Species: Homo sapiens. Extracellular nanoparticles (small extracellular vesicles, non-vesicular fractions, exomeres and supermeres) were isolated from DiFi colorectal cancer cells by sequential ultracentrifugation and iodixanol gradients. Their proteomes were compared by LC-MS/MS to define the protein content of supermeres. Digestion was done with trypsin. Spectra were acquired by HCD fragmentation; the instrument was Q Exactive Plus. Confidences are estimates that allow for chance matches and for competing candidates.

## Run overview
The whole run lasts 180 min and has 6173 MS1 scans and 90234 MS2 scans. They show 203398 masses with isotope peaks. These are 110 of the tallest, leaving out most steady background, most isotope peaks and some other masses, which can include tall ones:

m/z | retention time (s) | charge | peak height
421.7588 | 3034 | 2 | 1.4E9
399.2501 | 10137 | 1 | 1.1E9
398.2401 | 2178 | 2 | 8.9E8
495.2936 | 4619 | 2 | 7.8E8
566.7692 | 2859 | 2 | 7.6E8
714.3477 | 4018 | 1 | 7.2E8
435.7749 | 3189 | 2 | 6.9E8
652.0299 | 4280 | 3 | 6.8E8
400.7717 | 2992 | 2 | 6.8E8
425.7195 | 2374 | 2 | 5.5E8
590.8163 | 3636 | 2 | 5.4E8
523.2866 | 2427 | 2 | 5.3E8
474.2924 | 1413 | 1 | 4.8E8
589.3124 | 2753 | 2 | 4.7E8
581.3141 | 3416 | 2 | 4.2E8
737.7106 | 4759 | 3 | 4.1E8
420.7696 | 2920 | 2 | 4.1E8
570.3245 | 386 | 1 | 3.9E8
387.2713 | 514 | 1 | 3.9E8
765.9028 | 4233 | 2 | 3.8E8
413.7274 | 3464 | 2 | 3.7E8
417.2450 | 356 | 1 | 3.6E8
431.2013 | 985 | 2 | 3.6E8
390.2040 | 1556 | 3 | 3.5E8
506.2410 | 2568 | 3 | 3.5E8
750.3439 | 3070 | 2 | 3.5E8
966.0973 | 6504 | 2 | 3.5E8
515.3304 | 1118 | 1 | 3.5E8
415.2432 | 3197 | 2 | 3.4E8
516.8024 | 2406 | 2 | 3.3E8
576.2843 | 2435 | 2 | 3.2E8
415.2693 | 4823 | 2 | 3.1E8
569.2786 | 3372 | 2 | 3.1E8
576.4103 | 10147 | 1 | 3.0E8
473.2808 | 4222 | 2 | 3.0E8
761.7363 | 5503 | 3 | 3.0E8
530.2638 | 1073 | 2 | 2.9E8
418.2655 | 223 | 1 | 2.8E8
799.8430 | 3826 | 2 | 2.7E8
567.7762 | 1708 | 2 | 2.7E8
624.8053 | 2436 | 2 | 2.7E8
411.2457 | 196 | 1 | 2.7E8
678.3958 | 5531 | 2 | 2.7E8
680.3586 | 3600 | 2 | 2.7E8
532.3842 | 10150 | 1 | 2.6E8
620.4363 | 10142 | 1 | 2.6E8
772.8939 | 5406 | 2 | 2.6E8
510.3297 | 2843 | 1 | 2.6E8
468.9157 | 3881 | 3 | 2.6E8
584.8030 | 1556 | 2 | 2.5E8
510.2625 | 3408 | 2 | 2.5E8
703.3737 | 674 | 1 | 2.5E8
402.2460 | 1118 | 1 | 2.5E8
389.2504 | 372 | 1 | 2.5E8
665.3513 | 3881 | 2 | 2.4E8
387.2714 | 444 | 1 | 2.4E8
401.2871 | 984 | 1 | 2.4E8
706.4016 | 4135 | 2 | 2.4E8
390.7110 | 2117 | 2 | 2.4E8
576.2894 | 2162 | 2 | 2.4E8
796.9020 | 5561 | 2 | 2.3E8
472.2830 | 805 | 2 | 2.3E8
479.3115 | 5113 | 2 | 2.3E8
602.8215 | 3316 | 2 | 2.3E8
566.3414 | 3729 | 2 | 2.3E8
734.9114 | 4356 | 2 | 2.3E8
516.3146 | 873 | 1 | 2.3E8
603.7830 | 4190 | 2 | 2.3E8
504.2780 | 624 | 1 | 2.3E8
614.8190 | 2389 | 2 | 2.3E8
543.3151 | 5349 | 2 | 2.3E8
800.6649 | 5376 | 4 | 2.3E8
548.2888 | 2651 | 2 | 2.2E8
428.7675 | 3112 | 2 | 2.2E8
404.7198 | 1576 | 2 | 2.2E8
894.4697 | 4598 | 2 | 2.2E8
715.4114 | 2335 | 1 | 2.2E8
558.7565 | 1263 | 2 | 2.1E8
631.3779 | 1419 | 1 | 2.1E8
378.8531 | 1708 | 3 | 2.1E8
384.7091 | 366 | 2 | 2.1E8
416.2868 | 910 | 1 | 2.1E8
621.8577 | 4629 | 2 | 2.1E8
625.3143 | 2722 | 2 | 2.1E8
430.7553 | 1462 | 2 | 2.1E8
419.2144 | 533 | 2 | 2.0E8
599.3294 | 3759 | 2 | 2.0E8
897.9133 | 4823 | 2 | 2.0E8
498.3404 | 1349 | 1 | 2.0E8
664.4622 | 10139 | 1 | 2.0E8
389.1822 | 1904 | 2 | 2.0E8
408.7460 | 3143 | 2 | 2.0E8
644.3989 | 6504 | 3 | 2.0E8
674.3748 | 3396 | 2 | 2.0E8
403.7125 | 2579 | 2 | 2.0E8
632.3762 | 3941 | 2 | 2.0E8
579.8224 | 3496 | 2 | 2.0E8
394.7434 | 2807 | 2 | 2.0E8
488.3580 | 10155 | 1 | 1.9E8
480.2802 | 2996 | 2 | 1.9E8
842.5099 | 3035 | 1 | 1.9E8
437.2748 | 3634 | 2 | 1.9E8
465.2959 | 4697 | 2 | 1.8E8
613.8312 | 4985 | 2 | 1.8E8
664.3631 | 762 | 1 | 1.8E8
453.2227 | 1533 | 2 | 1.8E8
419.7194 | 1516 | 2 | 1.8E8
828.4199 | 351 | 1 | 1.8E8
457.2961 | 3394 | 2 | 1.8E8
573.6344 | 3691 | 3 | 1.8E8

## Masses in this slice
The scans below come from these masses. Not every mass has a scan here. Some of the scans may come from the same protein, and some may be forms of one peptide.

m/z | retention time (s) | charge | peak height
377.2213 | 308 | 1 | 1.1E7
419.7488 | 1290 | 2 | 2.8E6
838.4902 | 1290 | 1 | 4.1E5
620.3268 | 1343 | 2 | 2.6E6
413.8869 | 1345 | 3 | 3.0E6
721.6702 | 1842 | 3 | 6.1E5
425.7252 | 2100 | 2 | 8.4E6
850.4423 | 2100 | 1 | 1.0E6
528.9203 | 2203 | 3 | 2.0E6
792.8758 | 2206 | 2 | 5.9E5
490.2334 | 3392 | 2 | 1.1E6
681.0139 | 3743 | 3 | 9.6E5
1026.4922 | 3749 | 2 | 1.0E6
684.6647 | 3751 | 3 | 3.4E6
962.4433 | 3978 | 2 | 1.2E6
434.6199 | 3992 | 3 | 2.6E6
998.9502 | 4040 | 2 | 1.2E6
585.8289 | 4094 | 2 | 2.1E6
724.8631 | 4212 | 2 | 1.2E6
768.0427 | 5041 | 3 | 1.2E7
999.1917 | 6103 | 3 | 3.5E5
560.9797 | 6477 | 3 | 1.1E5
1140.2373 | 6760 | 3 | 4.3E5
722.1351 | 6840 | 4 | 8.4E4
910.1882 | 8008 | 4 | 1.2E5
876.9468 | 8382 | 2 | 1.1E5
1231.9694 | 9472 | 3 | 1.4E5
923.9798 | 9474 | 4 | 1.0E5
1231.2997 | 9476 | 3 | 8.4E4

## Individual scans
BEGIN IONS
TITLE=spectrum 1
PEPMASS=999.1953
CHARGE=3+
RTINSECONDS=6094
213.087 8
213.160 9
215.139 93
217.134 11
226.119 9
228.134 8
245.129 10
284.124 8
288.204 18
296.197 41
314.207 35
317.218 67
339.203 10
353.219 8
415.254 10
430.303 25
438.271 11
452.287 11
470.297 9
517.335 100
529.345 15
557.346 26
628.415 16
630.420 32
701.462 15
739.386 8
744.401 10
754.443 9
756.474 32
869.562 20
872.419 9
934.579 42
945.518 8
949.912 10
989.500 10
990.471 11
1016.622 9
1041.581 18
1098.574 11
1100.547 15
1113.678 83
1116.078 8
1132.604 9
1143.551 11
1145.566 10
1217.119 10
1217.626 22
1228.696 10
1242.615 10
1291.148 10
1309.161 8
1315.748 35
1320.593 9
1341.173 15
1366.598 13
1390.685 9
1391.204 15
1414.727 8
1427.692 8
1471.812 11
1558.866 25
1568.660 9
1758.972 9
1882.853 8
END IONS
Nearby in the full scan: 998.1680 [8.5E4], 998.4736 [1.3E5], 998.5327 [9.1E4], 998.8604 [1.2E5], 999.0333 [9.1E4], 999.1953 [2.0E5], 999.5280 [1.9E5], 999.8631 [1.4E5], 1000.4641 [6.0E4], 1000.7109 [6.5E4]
Assigned peaks:
b2 215.14
y9 1113.68
b3-H2O 296.20
b3 314.21
y11 1315.75
y6 756.47
y9^2 557.35
y14 1558.87
y22^2 M+1 1217.63
y7 869.56
y2 288.20
y5 628.42
y24^2 1341.17
y4 529.35
y20-NH3^2 1098.57
y13 1471.81
int. PF-CO 217.13
y10 1228.70
b4 415.25
y22^2 1217.12
int. PF 245.13
y25^2 1390.69
int. LV 213.16
y8 1016.62
y16 1758.97
int. DP 213.09
y24-CH4SO^2 1309.16
int. QV 228.13
Assignment: TLVTM(ox)GYSTEHSISGVSDPFLQVQILR picked at isotope +1
Assignment confidence: confident, 99%
Other candidates: -

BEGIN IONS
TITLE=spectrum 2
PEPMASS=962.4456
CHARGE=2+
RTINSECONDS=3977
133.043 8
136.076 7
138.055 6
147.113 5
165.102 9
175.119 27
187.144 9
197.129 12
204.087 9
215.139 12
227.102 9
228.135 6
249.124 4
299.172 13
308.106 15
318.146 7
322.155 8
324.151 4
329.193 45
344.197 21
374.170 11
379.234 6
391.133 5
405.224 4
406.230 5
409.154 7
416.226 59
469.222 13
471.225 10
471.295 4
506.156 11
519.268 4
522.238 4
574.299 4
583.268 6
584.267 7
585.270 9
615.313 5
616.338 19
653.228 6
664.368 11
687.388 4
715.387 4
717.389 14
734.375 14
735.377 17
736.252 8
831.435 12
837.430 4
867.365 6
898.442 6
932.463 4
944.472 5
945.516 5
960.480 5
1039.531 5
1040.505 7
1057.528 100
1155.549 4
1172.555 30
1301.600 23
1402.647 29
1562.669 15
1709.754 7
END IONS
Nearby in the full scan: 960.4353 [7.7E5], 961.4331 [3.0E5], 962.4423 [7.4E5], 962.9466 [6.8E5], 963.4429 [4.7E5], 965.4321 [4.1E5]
Assigned peaks:
y10 1057.53
y4 416.23
y3 329.19
y11 1172.56
y13 1402.65
y1 175.12
y12 1301.60
b3-H2O 344.20
y6 616.34
y14 1562.67
int. FC(cam) 308.11
y7 717.39
y8 831.44
b2-H2O 197.13
b2 215.14
int. C(cam)TED 506.16
int. PE 227.10
a2 187.14
imm. C(cam) 133.04
y10-NH3 1040.51
y15 1709.75
int. TFC(cam) 409.15
y9 960.48
int. TF 249.12
b4 522.24
Assignment: LTFC(cam)TEDPENTSISPGR
Assignment confidence: confident, 99%
Other candidates: -

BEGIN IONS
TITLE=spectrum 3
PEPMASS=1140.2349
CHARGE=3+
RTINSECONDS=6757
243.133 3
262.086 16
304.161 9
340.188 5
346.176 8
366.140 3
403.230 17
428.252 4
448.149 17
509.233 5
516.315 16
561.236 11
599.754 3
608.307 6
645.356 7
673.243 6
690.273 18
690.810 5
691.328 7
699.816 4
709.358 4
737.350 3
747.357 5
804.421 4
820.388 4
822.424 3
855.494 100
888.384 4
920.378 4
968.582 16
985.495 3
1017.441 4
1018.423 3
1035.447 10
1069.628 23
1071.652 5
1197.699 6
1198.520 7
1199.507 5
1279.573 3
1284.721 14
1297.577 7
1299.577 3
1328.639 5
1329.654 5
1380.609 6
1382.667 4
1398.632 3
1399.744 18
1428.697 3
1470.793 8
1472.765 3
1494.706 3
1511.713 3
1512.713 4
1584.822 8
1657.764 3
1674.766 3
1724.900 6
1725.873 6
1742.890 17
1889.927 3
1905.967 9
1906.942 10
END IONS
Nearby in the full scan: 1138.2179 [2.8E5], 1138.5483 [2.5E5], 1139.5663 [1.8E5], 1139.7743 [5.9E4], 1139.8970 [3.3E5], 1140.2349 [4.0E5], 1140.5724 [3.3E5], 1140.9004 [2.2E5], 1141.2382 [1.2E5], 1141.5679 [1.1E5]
Assigned peaks:
y7 855.49
y9 1069.63
y12 1399.74
b6 690.27
y16 1742.89
b4 448.15
y3 403.23
b2 262.09
y8 968.58
y4 516.32
y11 1284.72
b5 561.24
b9 1035.45
y2 304.16
y17 1905.97
int. PTF 346.18
y13 1470.79
y14 1584.82
y5 645.36
b10 1198.52
b11 1297.58
y16-NH3 1725.87
b12-H2O 1380.61
y10 1197.70
y16-H2O 1724.90
int. PTFYV 608.31
b6-NH3 673.24
int. IEP 340.19
y7^2 428.25
b8 888.38
b13 M+1 1512.71
b9-H2O 1017.44
int. PTFYVT 709.36
b14 1674.77
b13 1511.71
b12 1398.63
int. EI 243.13
b13-NH3 1494.71
b9-NH3 1018.42
b11-H2O 1279.57
y25^2 1428.70
b14-NH3 1657.76
Assignment: NM(ox)GEIEPTFYVTLYGTNADSQTLPLEIVER picked at isotope +2
Assignment confidence: confident, 99%
Other candidates: -

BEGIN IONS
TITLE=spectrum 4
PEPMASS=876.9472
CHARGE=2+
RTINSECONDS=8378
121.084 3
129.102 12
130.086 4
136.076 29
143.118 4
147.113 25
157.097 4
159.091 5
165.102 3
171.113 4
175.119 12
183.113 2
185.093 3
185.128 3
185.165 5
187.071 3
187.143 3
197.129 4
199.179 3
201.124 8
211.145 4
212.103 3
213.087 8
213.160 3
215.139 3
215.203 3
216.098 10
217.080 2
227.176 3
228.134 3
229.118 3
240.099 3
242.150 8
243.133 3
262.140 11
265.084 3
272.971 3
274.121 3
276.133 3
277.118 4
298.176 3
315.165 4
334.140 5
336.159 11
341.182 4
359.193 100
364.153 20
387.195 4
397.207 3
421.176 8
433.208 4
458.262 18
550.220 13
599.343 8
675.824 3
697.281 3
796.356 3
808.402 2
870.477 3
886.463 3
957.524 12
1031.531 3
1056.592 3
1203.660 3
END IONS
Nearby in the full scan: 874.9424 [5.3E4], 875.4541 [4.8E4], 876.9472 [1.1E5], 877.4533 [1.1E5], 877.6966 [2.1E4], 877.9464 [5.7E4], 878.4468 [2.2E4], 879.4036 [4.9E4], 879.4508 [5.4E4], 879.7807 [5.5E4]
Assigned peaks:
y3 359.19
y1 147.11
b3 364.15
y4 458.26
b5 550.22
y9 957.52
y1-H2O 129.10
a3 336.16
y2 262.14
b4 421.18
int. PD 213.09
int. GEF 334.14
int. LV-CO 185.17
y3-H2O 341.18
y1-NH3 130.09
int. VG 157.10
int. VGEF 433.21
int. EF 277.12
int. VP 197.13
int. LV 213.16
int. LL 227.18
y11 1203.66
b7 796.36
int. AL 185.13
int. LL-CO 199.18
b6 697.28
b2 265.08
int. GE 187.07
y10 1056.59
int. PD-CO 185.09
y8 870.48
Assignment: C(triox)LVGEFVSDALLVPDK
Assignment confidence: fairly confident, 85%
Other candidates: -

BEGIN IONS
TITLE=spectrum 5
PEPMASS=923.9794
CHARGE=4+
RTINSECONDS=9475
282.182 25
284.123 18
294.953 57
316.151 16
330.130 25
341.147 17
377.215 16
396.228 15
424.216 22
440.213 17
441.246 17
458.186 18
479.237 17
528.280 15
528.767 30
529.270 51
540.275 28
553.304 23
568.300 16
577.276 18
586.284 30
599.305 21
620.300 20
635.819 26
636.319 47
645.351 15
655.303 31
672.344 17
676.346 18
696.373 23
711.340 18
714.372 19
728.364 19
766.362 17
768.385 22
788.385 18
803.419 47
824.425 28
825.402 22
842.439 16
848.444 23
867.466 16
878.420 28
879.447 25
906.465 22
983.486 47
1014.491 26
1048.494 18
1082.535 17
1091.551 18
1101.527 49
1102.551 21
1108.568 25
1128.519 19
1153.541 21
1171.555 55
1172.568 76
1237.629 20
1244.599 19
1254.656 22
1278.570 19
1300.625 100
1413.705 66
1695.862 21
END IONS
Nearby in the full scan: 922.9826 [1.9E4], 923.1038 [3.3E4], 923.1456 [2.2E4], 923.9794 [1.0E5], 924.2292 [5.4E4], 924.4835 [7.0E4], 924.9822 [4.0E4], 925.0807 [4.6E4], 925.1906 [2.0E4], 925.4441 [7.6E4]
Assigned peaks:
y12 1300.63
y10 1172.57
y13 1413.71
b11 1171.56
y9 1101.53
y5 655.30
y4 540.28
b8-H2O 824.43
y8 1014.49
y10-CH4SO 1108.57
int. PAL 282.18
int. DVD 330.13
b7-H2O 696.37
b8-NH3 825.40
y6 768.39
b4-NH3 424.22
b11-H2O 1153.54
b7 714.37
int. DPA 284.12
int. QDVD 458.19
b4 441.25
y3 377.22
b8 842.44
int. SDL 316.15
y7 867.47
b5 528.28
Assignment: QQALSSVQDVDVVVSDLVDPALLGAASM(ox)VLDYTTR picked at isotope +1
Assignment confidence: fairly confident, 90%
Other candidates: -

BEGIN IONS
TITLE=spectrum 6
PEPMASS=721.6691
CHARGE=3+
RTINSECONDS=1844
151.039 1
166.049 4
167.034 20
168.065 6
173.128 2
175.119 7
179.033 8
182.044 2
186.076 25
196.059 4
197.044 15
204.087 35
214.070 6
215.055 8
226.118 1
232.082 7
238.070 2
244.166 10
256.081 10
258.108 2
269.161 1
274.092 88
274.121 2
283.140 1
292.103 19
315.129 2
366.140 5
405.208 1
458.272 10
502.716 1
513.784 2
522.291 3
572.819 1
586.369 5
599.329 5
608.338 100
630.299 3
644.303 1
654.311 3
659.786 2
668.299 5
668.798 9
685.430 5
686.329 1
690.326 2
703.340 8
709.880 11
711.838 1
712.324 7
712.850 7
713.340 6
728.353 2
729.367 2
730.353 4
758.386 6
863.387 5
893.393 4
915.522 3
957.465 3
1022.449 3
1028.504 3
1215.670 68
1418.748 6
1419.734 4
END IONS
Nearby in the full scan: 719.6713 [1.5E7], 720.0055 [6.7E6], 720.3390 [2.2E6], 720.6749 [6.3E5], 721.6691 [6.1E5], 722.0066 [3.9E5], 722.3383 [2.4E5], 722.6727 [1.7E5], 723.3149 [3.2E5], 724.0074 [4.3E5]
Assigned peaks:
Y0^2 608.34
NeuAc-H2O 274.09
Y0 1215.67
HexNAc 204.09
HexNAc-H2O 186.08
NeuAc 292.10
Y1^2 709.88
y4 458.27
y1 175.12
HexNAc-2H2O 168.07
Y1 1418.75
HexHexNAc 366.14
y5 586.37
y6 685.43
y9^2 522.29
b6 630.30
y8 915.52
y9-NH3^2 513.78
y10^2 572.82
b3-H2O 283.14
Assignment: ATQTEVKPSVR + O-linked sugar of composition HexNAc1Hex1NeuAc2 (+947.323 Da) (site open)
Assignment confidence: fairly confident, 90%
Other candidates: -

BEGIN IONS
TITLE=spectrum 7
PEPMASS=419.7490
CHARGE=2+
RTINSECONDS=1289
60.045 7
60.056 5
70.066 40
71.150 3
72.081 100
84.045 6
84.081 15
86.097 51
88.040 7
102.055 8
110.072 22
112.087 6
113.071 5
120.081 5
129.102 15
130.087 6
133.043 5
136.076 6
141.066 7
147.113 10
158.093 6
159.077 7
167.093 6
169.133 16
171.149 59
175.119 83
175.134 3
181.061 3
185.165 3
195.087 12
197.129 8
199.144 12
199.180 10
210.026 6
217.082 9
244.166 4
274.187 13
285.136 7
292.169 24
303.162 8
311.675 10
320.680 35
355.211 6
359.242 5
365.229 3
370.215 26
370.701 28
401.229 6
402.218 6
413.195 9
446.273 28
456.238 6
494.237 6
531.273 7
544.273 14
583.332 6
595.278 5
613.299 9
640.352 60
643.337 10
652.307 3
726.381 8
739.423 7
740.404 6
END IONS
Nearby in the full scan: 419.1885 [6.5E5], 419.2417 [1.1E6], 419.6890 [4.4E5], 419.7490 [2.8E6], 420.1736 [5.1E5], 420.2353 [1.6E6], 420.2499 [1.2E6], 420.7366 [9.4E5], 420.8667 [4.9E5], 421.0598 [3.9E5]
Assigned peaks:
imm. V 72.08
y1 175.12
y6 640.35
a2 171.15
imm. L/I 86.10
y6^2 320.68
y4 446.27
y7^2 370.22
y5^2 292.17
imm. H 110.07
b2 199.14
int. GH 195.09
y6-H2O^2 311.68
y7 739.42
imm. S 60.05
imm. R-NH3 112.09
y5 583.33
int. GH-CO 167.09
y1-NH3 158.09
y3 359.24
Assignment: VVGHSIAR
Assignment confidence: confident, 99%
Other candidates: -

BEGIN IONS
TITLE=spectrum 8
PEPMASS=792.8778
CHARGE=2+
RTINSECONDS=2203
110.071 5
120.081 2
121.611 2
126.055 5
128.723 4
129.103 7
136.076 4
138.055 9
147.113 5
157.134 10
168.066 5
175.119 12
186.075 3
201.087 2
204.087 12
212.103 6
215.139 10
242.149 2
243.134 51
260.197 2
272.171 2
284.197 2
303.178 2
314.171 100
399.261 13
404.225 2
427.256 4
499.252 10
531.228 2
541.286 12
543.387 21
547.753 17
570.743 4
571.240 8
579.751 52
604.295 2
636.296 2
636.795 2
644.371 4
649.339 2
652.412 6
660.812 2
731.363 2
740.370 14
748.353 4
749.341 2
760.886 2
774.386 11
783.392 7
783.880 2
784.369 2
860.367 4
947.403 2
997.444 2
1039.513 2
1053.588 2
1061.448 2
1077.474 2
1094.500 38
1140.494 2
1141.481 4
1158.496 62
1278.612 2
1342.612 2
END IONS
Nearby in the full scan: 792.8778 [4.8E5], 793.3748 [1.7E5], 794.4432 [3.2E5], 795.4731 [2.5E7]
Assigned peaks:
b3 314.17
y10 1158.50
y10^2 579.75
b2 243.13
y10-CH4SO 1094.50
y10-CH4SO^2 547.75
a4 399.26
y1 175.12
y4 541.29
a2 215.14
y10-NH3^2 571.24
int. PN 212.10
imm. H 110.07
y7 860.37
y10-NH3 1141.48
y10-H2O^2 570.74
b4 427.26
y9 1061.45
precursor-H2O^2 783.88
int. EA 201.09
y8 947.40
y3 404.23
y10-H2O 1140.49
y11-CH4SO^2 604.30
y2 303.18
y11^2 M+1 636.80
y9^2 531.23
y11^2 636.30
y12-CH4SO 1278.61
precursor-NH3^2 784.37
y9-CH4SO 997.44
y12 1342.61
Assignment: LEAIPNSGM(ox)DHTQR
Assignment confidence: confident, 99%
Other candidates: -

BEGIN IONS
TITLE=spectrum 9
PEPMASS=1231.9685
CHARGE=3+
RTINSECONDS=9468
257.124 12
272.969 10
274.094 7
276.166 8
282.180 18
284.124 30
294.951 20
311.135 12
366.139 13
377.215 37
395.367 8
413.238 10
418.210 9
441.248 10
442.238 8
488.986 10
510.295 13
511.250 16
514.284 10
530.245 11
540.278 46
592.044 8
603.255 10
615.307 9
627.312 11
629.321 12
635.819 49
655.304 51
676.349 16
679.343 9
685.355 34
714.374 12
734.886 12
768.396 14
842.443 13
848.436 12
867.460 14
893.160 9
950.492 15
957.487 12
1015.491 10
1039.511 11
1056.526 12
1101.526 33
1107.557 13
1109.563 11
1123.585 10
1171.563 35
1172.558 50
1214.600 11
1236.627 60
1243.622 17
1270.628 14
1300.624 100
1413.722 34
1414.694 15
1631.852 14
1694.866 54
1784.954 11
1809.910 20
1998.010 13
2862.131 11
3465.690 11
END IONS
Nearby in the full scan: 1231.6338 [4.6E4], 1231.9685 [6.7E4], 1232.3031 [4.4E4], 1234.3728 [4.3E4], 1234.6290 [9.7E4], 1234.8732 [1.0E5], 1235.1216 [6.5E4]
Assigned peaks:
y12 1300.62
y12-CH4SO 1236.63
y16 1694.87
y5 655.30
y10 1172.56
y4 540.28
y3 377.22
b11 1171.56
y13 1413.72
y9 1101.53
int. DPA 284.12
y17 1809.91
int. PAL 282.18
y11 1243.62
b5-NH3 511.25
y8-CH4SO 950.49
y7 867.46
b12 1270.63
y6 768.40
b8 842.44
b19 1998.01
b2 257.12
b7 714.37
b3-NH3 311.14
b10 1056.53
b10-NH3 1039.51
b4 441.25
int. VDVV 413.24
b6 615.31
y2 276.17
Assignment: QQALSSVQDVDVVVSDLVDPALLGAASM(ox)VLDYTTR picked at isotope +2
Assignment confidence: confident, 99%
Other candidates: -

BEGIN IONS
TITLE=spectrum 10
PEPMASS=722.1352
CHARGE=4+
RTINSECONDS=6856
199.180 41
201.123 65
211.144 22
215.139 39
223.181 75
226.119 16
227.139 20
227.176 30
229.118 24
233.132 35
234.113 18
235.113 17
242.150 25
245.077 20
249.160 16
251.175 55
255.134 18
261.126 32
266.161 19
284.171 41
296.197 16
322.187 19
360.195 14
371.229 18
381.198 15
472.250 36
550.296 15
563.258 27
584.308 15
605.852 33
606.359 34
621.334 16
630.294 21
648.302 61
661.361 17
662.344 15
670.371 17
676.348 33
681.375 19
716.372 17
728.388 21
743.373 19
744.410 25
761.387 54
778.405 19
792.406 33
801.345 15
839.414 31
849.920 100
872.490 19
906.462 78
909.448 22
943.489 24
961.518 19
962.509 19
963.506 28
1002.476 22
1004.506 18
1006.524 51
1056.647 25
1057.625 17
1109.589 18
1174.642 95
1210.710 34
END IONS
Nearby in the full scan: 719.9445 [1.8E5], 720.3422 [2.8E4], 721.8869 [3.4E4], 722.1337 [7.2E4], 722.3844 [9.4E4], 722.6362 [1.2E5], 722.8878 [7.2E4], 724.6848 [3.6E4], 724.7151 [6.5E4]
Assigned peaks:
y14^2 849.92
y15^2 906.46
int. IS 201.12
b7 648.30
b8 761.39
y17^2 1006.52
int. II-CO 199.18
y2 284.17
int. IT 215.14
a2 233.13
y13^2 792.41
y10^2 605.85
b2 261.13
int. II 227.18
y6 744.41
int. QL 242.15
b10-H2O 943.49
int. LD 229.12
b7-H2O 630.29
int. DE 245.08
b8-H2O 743.37
y2-H2O 266.16
int. ALH 322.19
precursor^3 962.51
int. LKE 371.23
y11^2 670.37
y11-H2O^2 661.36
int. PQ 226.12
b7-CH4SO 584.31
Assignment: M(ox)ITSAAGIISLLDEDEPQLKEFALHK
Assignment confidence: confident, 99%
Other candidates: -

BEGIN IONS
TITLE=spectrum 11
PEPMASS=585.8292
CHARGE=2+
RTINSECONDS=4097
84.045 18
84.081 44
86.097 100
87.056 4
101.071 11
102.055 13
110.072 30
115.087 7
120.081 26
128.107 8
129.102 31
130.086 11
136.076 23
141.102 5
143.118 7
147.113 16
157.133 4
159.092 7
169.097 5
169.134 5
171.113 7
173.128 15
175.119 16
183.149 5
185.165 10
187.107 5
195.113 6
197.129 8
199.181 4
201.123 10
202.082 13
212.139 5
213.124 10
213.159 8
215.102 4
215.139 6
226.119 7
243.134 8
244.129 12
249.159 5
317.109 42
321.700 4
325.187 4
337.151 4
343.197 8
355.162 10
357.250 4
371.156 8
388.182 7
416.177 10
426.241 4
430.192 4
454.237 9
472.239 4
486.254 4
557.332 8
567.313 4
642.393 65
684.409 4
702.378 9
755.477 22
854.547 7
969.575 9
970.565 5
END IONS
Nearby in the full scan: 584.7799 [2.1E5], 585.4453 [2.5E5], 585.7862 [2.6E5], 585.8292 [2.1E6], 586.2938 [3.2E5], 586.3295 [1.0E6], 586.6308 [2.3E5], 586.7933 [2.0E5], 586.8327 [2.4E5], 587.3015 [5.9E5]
Assigned peaks:
imm. L/I 86.10
y6 642.39
b3 317.11
y7 755.48
y1 175.12
b2 202.08
b4 416.18
y9 969.58
y8 854.55
a4 388.18
imm. N 87.06
y6^2 321.70
Assignment: SNDVLPVITGR
Assignment confidence: confident, 99%
Other candidates: -

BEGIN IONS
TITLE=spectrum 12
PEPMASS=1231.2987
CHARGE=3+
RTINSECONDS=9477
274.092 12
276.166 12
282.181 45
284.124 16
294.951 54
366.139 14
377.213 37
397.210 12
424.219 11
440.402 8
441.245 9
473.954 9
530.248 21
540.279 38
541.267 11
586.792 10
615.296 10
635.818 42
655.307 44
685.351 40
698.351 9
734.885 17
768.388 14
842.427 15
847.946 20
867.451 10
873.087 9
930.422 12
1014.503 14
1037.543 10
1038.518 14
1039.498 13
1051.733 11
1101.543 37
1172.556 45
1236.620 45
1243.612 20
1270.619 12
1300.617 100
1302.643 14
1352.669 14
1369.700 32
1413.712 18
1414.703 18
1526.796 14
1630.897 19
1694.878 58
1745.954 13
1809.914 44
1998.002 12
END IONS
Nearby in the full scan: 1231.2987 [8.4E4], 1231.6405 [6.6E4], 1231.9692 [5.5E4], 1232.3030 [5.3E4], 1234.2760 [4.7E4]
Assigned peaks:
y12 1300.62
y16 1694.88
y10 1172.56
y12-CH4SO 1236.62
int. PAL 282.18
y17 1809.91
y5 655.31
y4 540.28
y3 377.21
y9 1101.54
b13 1369.70
y11 1243.61
y16^2 847.95
y13 M+1 1414.70
y13 1413.71
int. DPA 284.12
b8 842.43
y8 1014.50
y6 768.39
b10-H2O 1038.52
y14 1526.80
b13-NH3 1352.67
b10-NH3 1039.50
b12 1270.62
b19 1998.00
int. DPAL 397.21
y2 276.17
b4-NH3 424.22
y10^2 586.79
y7 867.45
y13-H2O^2 698.35
b4 441.25
Assignment: QQALSSVQDVDVVVSDLVDPALLGAASM(ox)VLDYTTR
Assignment confidence: confident, 99%
Other candidates: -

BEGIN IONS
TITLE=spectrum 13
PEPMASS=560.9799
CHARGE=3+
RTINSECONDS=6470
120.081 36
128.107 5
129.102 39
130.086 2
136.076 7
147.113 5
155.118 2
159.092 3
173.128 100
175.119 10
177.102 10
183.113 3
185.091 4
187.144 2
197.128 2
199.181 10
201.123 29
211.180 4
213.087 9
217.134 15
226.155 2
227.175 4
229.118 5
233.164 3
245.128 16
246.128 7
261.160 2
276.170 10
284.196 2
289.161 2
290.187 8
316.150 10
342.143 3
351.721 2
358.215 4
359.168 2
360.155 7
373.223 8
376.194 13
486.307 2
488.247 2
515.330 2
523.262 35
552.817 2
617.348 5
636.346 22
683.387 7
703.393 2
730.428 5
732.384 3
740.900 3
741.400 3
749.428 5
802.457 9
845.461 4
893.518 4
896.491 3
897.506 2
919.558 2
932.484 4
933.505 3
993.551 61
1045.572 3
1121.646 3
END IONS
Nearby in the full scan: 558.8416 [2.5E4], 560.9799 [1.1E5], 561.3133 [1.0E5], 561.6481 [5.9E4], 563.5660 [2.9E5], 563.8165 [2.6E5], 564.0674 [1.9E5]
Assigned peaks:
a2 173.13
y8 993.55
imm. F 120.08
y4 523.26
b2 201.12
y5 636.35
int. PF 245.13
int. PF-CO 217.13
y3 376.19
int. FK 276.17
b3 316.15
int. II-CO 199.18
y1 175.12
int. DP 213.09
int. PFK 373.22
y11^2 683.39
int. DPF 360.16
y6 749.43
int. PFKPF 617.35
int. PFKPFI 730.43
int. LD 229.12
int. PFI 358.22
int. II 227.18
b8 932.48
int. DP-CO 185.09
y7 896.49
y12^2 M+1 741.40
b9 1045.57
y9 1121.65
y12^2 740.90
int. FI-CO 233.16
y12-NH3^2 732.38
b2-H2O 183.11
int. FI 261.16
int. KPFI 486.31
y9-NH3^2 552.82
y3-NH3 359.17
y2 289.16
int. DPFK 488.25
int. KP 226.16
Assignment: SLDPFKPFIIFSNR
Assignment confidence: confident, 99%
Other candidates: -

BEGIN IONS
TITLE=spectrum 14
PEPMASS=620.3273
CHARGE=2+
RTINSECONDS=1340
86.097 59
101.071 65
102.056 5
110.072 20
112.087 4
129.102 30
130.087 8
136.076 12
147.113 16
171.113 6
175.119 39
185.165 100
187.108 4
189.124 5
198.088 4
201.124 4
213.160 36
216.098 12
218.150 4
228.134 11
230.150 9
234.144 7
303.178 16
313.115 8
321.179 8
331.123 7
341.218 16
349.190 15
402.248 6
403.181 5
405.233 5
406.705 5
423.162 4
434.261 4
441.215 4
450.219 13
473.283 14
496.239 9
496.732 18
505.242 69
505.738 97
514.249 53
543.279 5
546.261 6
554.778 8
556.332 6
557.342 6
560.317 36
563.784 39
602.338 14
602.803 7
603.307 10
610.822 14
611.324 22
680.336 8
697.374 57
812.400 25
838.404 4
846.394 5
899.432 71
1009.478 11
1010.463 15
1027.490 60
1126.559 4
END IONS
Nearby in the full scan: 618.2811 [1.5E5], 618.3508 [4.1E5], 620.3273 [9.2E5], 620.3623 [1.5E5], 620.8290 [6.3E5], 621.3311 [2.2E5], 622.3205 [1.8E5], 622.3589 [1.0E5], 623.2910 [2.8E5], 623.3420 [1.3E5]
Assigned peaks:
a2 185.17
y9-NH3^2 505.74
y8 899.43
y9-H2O^2 505.24
imm. Q 101.07
y9 1027.49
imm. L/I 86.10
y6 697.37
y9^2 514.25
y10^2 563.78
y1 175.12
y5 560.32
b2 213.16
y7 812.40
precursor-H2O^2 611.32
imm. H 110.07
y2 303.18
b3 341.22
y9-NH3 1010.46
y6^2 349.19
y4 473.28
y8^2 450.22
int. QS 216.10
int. VQ 228.13
y9-H2O 1009.48
int. QSD-H2O 313.12
b6 680.34
y10-H2O^2 554.78
int. QSD 331.12
y3 402.25
int. AV 171.11
y7^2 406.71
b5 543.28
int. QS-H2O 198.09
y8-H2O^2 441.22
b8 838.40
imm. R-NH3 112.09
y10 1126.56
Assignment: LVQSDHSAVQR
Assignment confidence: confident, 99%
Other candidates: -

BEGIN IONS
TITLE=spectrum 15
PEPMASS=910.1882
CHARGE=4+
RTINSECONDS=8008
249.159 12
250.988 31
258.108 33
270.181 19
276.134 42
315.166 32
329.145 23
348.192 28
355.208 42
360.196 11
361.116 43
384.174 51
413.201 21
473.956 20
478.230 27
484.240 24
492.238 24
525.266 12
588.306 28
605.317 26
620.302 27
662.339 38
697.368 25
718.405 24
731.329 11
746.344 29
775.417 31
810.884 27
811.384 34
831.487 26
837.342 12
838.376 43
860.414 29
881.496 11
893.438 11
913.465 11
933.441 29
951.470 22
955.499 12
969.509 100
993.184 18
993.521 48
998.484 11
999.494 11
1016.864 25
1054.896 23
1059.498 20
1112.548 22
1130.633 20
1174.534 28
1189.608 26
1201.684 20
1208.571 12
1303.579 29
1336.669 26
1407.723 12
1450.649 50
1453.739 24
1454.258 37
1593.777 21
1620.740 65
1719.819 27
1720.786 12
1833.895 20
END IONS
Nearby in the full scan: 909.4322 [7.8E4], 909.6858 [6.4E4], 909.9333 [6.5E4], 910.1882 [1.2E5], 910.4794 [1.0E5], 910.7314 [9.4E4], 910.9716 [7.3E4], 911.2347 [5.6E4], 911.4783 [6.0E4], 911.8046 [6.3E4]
Assigned peaks: none
Assignment: unknown

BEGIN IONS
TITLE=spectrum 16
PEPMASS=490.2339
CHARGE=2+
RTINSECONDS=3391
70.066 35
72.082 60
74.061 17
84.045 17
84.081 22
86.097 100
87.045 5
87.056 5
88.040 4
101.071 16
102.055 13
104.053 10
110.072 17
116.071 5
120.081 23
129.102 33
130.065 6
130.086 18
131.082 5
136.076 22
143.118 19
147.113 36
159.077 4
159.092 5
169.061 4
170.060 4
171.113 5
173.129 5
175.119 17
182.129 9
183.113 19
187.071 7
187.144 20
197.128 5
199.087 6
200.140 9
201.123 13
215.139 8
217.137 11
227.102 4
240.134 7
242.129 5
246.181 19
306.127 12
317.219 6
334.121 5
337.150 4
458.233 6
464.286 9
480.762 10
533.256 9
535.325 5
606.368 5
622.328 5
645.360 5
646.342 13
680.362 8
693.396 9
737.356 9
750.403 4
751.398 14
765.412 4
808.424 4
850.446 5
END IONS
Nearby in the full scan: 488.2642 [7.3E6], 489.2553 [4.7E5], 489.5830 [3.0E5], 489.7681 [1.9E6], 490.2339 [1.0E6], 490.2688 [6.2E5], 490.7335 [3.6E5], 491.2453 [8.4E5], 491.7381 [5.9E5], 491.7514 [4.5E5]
Assigned peaks:
imm. L/I 86.10
imm. V 72.08
y1 147.11
y1-H2O 129.10
imm. K-NH3 84.08
y2 246.18
y1-NH3 130.09
y6 646.34
a2 306.13
imm. M 104.05
y5 533.26
precursor-CH4SO^2 458.23
b2 334.12
imm. W 159.09
imm. D 88.04
Assignment: M(ox)WLGDDVK
Assignment confidence: confident, 98%
Other candidates: -
Likely co-fragmented peptide: EGVSAAFAVK, charge 2, m/z 489.77; its peaks: b2 187.07, y3 317.22, y4 464.29, y5 535.33, y7 693.40

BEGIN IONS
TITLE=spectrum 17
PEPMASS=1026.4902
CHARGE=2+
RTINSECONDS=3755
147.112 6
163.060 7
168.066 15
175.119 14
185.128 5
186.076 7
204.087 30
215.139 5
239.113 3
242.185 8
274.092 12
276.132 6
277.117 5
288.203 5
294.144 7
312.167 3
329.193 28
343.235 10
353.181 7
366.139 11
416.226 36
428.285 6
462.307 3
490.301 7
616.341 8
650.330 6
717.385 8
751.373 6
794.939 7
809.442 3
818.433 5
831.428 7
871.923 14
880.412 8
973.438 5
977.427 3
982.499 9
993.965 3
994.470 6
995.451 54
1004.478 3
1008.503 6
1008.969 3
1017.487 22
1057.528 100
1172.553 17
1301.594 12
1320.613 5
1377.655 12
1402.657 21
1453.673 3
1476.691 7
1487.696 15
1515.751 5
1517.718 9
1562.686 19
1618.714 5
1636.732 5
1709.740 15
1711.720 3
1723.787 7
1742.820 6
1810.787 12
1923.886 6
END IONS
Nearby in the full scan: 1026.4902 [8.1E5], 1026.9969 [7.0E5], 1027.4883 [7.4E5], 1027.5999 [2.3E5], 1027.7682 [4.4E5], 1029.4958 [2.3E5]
Against scan 2, the neutral mass is about 128.09 Da heavier. The peaks in common include scan 2's y7, y8, y10, y11, y12, y13, y14 and y15. Moved by the same mass: that scan's b2 to 343.24 (b3 here), b4 to 650.33 (b5 here).
Assigned peaks:
y10 1057.53
b8 995.45
y4 416.23
y3 329.19
precursor-H2O^2 1017.49
y13 1402.66
y14 1562.69
y11 1172.55
y15 1709.74
y1 175.12
y12 1301.59
y16 1810.79
b3 343.24
b2 242.19
b7 880.41
y6 616.34
y7 717.39
b4 490.30
y8 831.43
b15 1723.79
b6 751.37
b5 650.33
y17 1923.89
b14 1636.73
b14-H2O 1618.71
int. LT 215.14
a4 462.31
y3-NH3 312.17
b8-H2O 977.43
Assignment: KLTFC(cam)TEDPENTSISPGR
Assignment confidence: confident, 99%
Other candidates: -

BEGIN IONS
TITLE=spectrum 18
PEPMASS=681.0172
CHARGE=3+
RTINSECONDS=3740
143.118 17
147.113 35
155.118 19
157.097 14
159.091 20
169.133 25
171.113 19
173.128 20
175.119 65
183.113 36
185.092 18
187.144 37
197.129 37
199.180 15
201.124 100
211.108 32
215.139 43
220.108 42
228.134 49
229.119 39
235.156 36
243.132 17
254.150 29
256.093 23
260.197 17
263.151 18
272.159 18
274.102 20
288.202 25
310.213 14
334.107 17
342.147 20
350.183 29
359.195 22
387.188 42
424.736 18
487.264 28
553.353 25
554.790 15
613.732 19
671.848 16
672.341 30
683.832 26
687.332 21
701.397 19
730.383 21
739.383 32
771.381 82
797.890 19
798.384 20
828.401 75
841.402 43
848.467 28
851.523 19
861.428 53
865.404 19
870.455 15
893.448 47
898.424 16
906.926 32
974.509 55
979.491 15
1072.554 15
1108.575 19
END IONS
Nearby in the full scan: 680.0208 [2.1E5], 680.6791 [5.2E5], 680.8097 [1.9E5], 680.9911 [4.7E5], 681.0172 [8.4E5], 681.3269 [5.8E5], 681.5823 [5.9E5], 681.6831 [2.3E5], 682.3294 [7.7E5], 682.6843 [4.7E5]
Assigned peaks:
y14^2 771.38
y1 175.12
b2 215.14
a2 187.14
b2-H2O 197.13
y14-CH4SO^2 739.38
b3-H2O 254.15
y4 553.35
y12^2 687.33
b3 272.16
y9 1072.55
Assignment: ITGLDPAGPM(ox)FEGADIHKR
Assignment confidence: fairly confident, 90%
Other candidates: -

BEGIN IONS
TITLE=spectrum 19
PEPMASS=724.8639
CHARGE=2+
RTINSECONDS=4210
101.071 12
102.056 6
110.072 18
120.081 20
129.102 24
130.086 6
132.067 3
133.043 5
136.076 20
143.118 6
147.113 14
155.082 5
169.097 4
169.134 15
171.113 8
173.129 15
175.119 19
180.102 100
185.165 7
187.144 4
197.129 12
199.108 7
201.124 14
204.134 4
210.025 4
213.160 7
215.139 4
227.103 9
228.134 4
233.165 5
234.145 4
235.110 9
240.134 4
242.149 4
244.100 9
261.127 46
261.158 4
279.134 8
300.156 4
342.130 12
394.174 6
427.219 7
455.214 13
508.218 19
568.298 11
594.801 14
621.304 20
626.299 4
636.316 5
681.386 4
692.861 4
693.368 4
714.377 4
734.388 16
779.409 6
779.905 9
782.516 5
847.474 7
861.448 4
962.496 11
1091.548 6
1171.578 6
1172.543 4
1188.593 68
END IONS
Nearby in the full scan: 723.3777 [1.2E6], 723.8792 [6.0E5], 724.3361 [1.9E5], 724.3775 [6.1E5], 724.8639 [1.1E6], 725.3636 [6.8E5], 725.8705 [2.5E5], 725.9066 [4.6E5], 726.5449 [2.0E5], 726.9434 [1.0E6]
Assigned peaks:
y10 1188.59
b2 261.13
y1-H2O 129.10
y5 621.30
y4 508.22
y6 734.39
y10^2 594.80
y1 147.11
int. PEDI 455.21
int. PED 342.13
b2-CH4SO 197.13
y8 962.50
int. PEDII 568.30
y7 847.47
y9 1091.55
y10-NH3 1171.58
y1-NH3 130.09
y3 394.17
imm. E 102.06
imm. C(cam) 133.04
int. PEDIII 681.39
precursor-CH4SO^2 M+1 693.37
precursor-CH4SO^2 692.86
y2 234.15
Assignment: IM(ox)PEDIIINC(cam)SK
Assignment confidence: confident, 99%
Other candidates: -

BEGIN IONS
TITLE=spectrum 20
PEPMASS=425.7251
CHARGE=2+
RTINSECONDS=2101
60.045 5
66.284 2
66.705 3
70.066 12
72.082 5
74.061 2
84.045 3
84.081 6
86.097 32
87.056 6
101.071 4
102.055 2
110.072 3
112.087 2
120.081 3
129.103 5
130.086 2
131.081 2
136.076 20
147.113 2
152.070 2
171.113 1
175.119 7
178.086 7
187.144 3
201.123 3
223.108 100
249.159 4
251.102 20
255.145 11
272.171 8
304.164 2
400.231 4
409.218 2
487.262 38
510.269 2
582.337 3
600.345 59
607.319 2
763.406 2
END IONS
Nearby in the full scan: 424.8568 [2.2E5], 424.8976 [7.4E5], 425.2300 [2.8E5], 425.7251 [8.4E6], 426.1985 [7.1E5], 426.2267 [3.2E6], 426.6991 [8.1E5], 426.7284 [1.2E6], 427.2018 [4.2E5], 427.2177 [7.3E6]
Assigned peaks:
a2 223.11
y5 600.35
y4 487.26
imm. L/I 86.10
b2 251.10
imm. Y 136.08
imm. P 70.07
y2-NH3 255.15
y2 272.17
y1 175.12
a1 60.05
y3 400.23
imm. Q 101.07
int. LS 201.12
imm. Q-NH3 84.05
y5-H2O 582.34
y6 763.41
imm. R-NH3 112.09
Assignment: SYLSQPR
Assignment confidence: confident, 99%
Other candidates: -

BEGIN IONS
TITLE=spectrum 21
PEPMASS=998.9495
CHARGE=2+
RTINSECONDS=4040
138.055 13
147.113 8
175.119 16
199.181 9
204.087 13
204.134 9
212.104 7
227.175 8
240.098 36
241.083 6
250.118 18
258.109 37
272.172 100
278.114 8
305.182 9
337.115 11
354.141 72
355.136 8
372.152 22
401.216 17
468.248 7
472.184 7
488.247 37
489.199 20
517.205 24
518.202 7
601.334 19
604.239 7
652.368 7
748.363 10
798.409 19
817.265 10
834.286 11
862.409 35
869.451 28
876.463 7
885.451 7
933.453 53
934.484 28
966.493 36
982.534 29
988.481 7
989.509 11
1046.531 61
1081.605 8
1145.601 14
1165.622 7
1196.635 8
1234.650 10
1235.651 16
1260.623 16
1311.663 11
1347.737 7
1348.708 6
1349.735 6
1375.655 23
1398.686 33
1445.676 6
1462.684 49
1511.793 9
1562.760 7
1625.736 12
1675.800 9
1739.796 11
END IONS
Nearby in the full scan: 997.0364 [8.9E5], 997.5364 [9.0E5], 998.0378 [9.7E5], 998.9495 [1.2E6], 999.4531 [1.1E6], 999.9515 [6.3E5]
Assigned peaks:
y2 272.17
b3-H2O 354.14
y9 1046.53
y8 933.45
y13 1462.68
b2 258.11
y4 488.25
b2-H2O 240.10
y7 862.41
y13-CH4SO 1398.69
y9-CH4SO 982.53
y8-CH4SO 869.45
b4-H2O 517.21
y12 1375.66
b3 372.15
y5 601.33
y7-CH4SO 798.41
int. NY-CO 250.12
y3 401.22
y1 175.12
y11 1260.62
y10 1145.60
y14 1625.74
y12-CH4SO 1311.66
b7-H2O 834.29
y15 1739.80
y6 748.36
y15-CH4SO 1675.80
y10-CH4SO 1081.61
y11-CH4SO 1196.64
int. NY 278.11
b5-H2O 604.24
b2-NH3 241.08
Assignment: EQNYSDDVLANM(ox)ISEPR
Assignment confidence: confident, 99%
Other candidates: -

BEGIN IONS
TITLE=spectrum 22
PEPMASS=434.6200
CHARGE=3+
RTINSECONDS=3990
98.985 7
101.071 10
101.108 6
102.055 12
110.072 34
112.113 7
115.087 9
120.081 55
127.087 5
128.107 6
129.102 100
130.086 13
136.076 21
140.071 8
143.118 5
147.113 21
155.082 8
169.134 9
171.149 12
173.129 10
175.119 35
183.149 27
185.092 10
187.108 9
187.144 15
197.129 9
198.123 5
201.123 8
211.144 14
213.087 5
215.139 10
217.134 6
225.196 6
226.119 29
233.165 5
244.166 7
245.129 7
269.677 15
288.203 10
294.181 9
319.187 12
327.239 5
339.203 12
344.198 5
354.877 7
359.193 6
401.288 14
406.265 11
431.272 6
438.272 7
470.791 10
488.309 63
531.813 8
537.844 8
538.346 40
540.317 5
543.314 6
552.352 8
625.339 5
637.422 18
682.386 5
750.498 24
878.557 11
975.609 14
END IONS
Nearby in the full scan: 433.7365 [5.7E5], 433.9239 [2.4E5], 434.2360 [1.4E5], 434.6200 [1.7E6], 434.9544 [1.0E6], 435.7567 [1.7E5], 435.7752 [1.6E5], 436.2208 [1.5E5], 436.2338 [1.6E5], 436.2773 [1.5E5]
Assigned peaks:
y8^2 488.31
y4 538.35
y1 175.12
imm. H 110.07
y6 750.50
y4^2 269.68
b2-NH3 211.14
y3 401.29
y8 975.61
int. PQL 339.20
y7 878.56
y2 288.20
imm. Q 101.07
y9^2 537.84
b5 552.35
int. VPQL 438.27
a1 101.11
y7-NH3^2 431.27
b3 327.24
Assignment: KVVPQLVHILR
Assignment confidence: confident, 99%
Other candidates: -

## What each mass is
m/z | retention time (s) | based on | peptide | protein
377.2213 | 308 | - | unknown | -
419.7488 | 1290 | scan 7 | VVGHSIAR | LIPG
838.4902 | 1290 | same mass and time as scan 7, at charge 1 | VVGHSIAR | LIPG
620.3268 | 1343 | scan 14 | LVQSDHSAVQR | AP1G2
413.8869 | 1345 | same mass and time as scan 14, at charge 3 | LVQSDHSAVQR | AP1G2
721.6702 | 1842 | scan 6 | ATQTEVKPSVR, carrying O-linked sugar of composition HexNAc1Hex1NeuAc2 (+947.323 Da) at an undetermined site | LIPG
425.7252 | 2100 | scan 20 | SYLSQPR | LIPG
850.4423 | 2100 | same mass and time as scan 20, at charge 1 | SYLSQPR | LIPG
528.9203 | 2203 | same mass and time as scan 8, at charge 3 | LEAIPNSGM(ox)DHTQR | SLC44A1
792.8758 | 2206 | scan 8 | LEAIPNSGM(ox)DHTQR | SLC44A1
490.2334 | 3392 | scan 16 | M(ox)WLGDDVK | GNE
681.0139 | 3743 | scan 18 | ITGLDPAGPM(ox)FEGADIHKR | LIPG
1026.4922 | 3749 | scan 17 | KLTFC(cam)TEDPENTSISPGR | LIPG
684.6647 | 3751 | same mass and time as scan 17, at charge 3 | KLTFC(cam)TEDPENTSISPGR | LIPG
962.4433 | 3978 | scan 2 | LTFC(cam)TEDPENTSISPGR | LIPG
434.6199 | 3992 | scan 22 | KVVPQLVHILR | AP1G2
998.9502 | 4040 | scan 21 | EQNYSDDVLANM(ox)ISEPR | APP
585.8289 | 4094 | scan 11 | SNDVLPVITGR | INPP4B
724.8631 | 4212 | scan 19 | IM(ox)PEDIIINC(cam)SK | TOP1
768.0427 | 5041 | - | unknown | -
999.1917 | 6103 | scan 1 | TLVTM(ox)GYSTEHSISGVSDPFLQVQILR picked at isotope +1 | AP1G2
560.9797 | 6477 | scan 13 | SLDPFKPFIIFSNR | LRP1
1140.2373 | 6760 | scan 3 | NM(ox)GEIEPTFYVTLYGTNADSQTLPLEIVER picked at isotope +2 | LIPG
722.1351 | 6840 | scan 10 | M(ox)ITSAAGIISLLDEDEPQLKEFALHK | PSMD1
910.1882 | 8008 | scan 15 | unknown | -
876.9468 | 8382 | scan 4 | C(triox)LVGEFVSDALLVPDK | APP
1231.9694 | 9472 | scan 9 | QQALSSVQDVDVVVSDLVDPALLGAASM(ox)VLDYTTR picked at isotope +2 | GNE
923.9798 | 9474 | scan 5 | QQALSSVQDVDVVVSDLVDPALLGAASM(ox)VLDYTTR picked at isotope +1 | GNE
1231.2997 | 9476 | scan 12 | QQALSSVQDVDVVVSDLVDPALLGAASM(ox)VLDYTTR | GNE

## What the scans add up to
- Scans 1, 14 and 22: 3 peptides of AP-1 complex subunit gamma-like 2 (AP1G2, O75843). These scans cover residues 215-252 and 336-346 of its 785 residues.
- Scans 2, 3, 6, 7, 17, 18 and 20: 7 peptides of Endothelial lipase (LIPG, Q9Y5X9). These scans cover residues 40-50, 140-147, 189-207, 360-389, 432-438 and 459-476 of its 500 residues.
- Scans 4 and 21: 2 peptides of Amyloid-beta precursor protein (APP, P05067). These scans cover residues 117-132 and 569-585 of its 770 residues.
- Scans 5, 9, 12 and 16: 2 peptides of Bifunctional UDP-N-acetylglucosamine 2-epimerase/N-acetylmannosamine kinase (GNE, Q9Y223). These scans cover residues 203-210 and 685-719 of its 722 residues.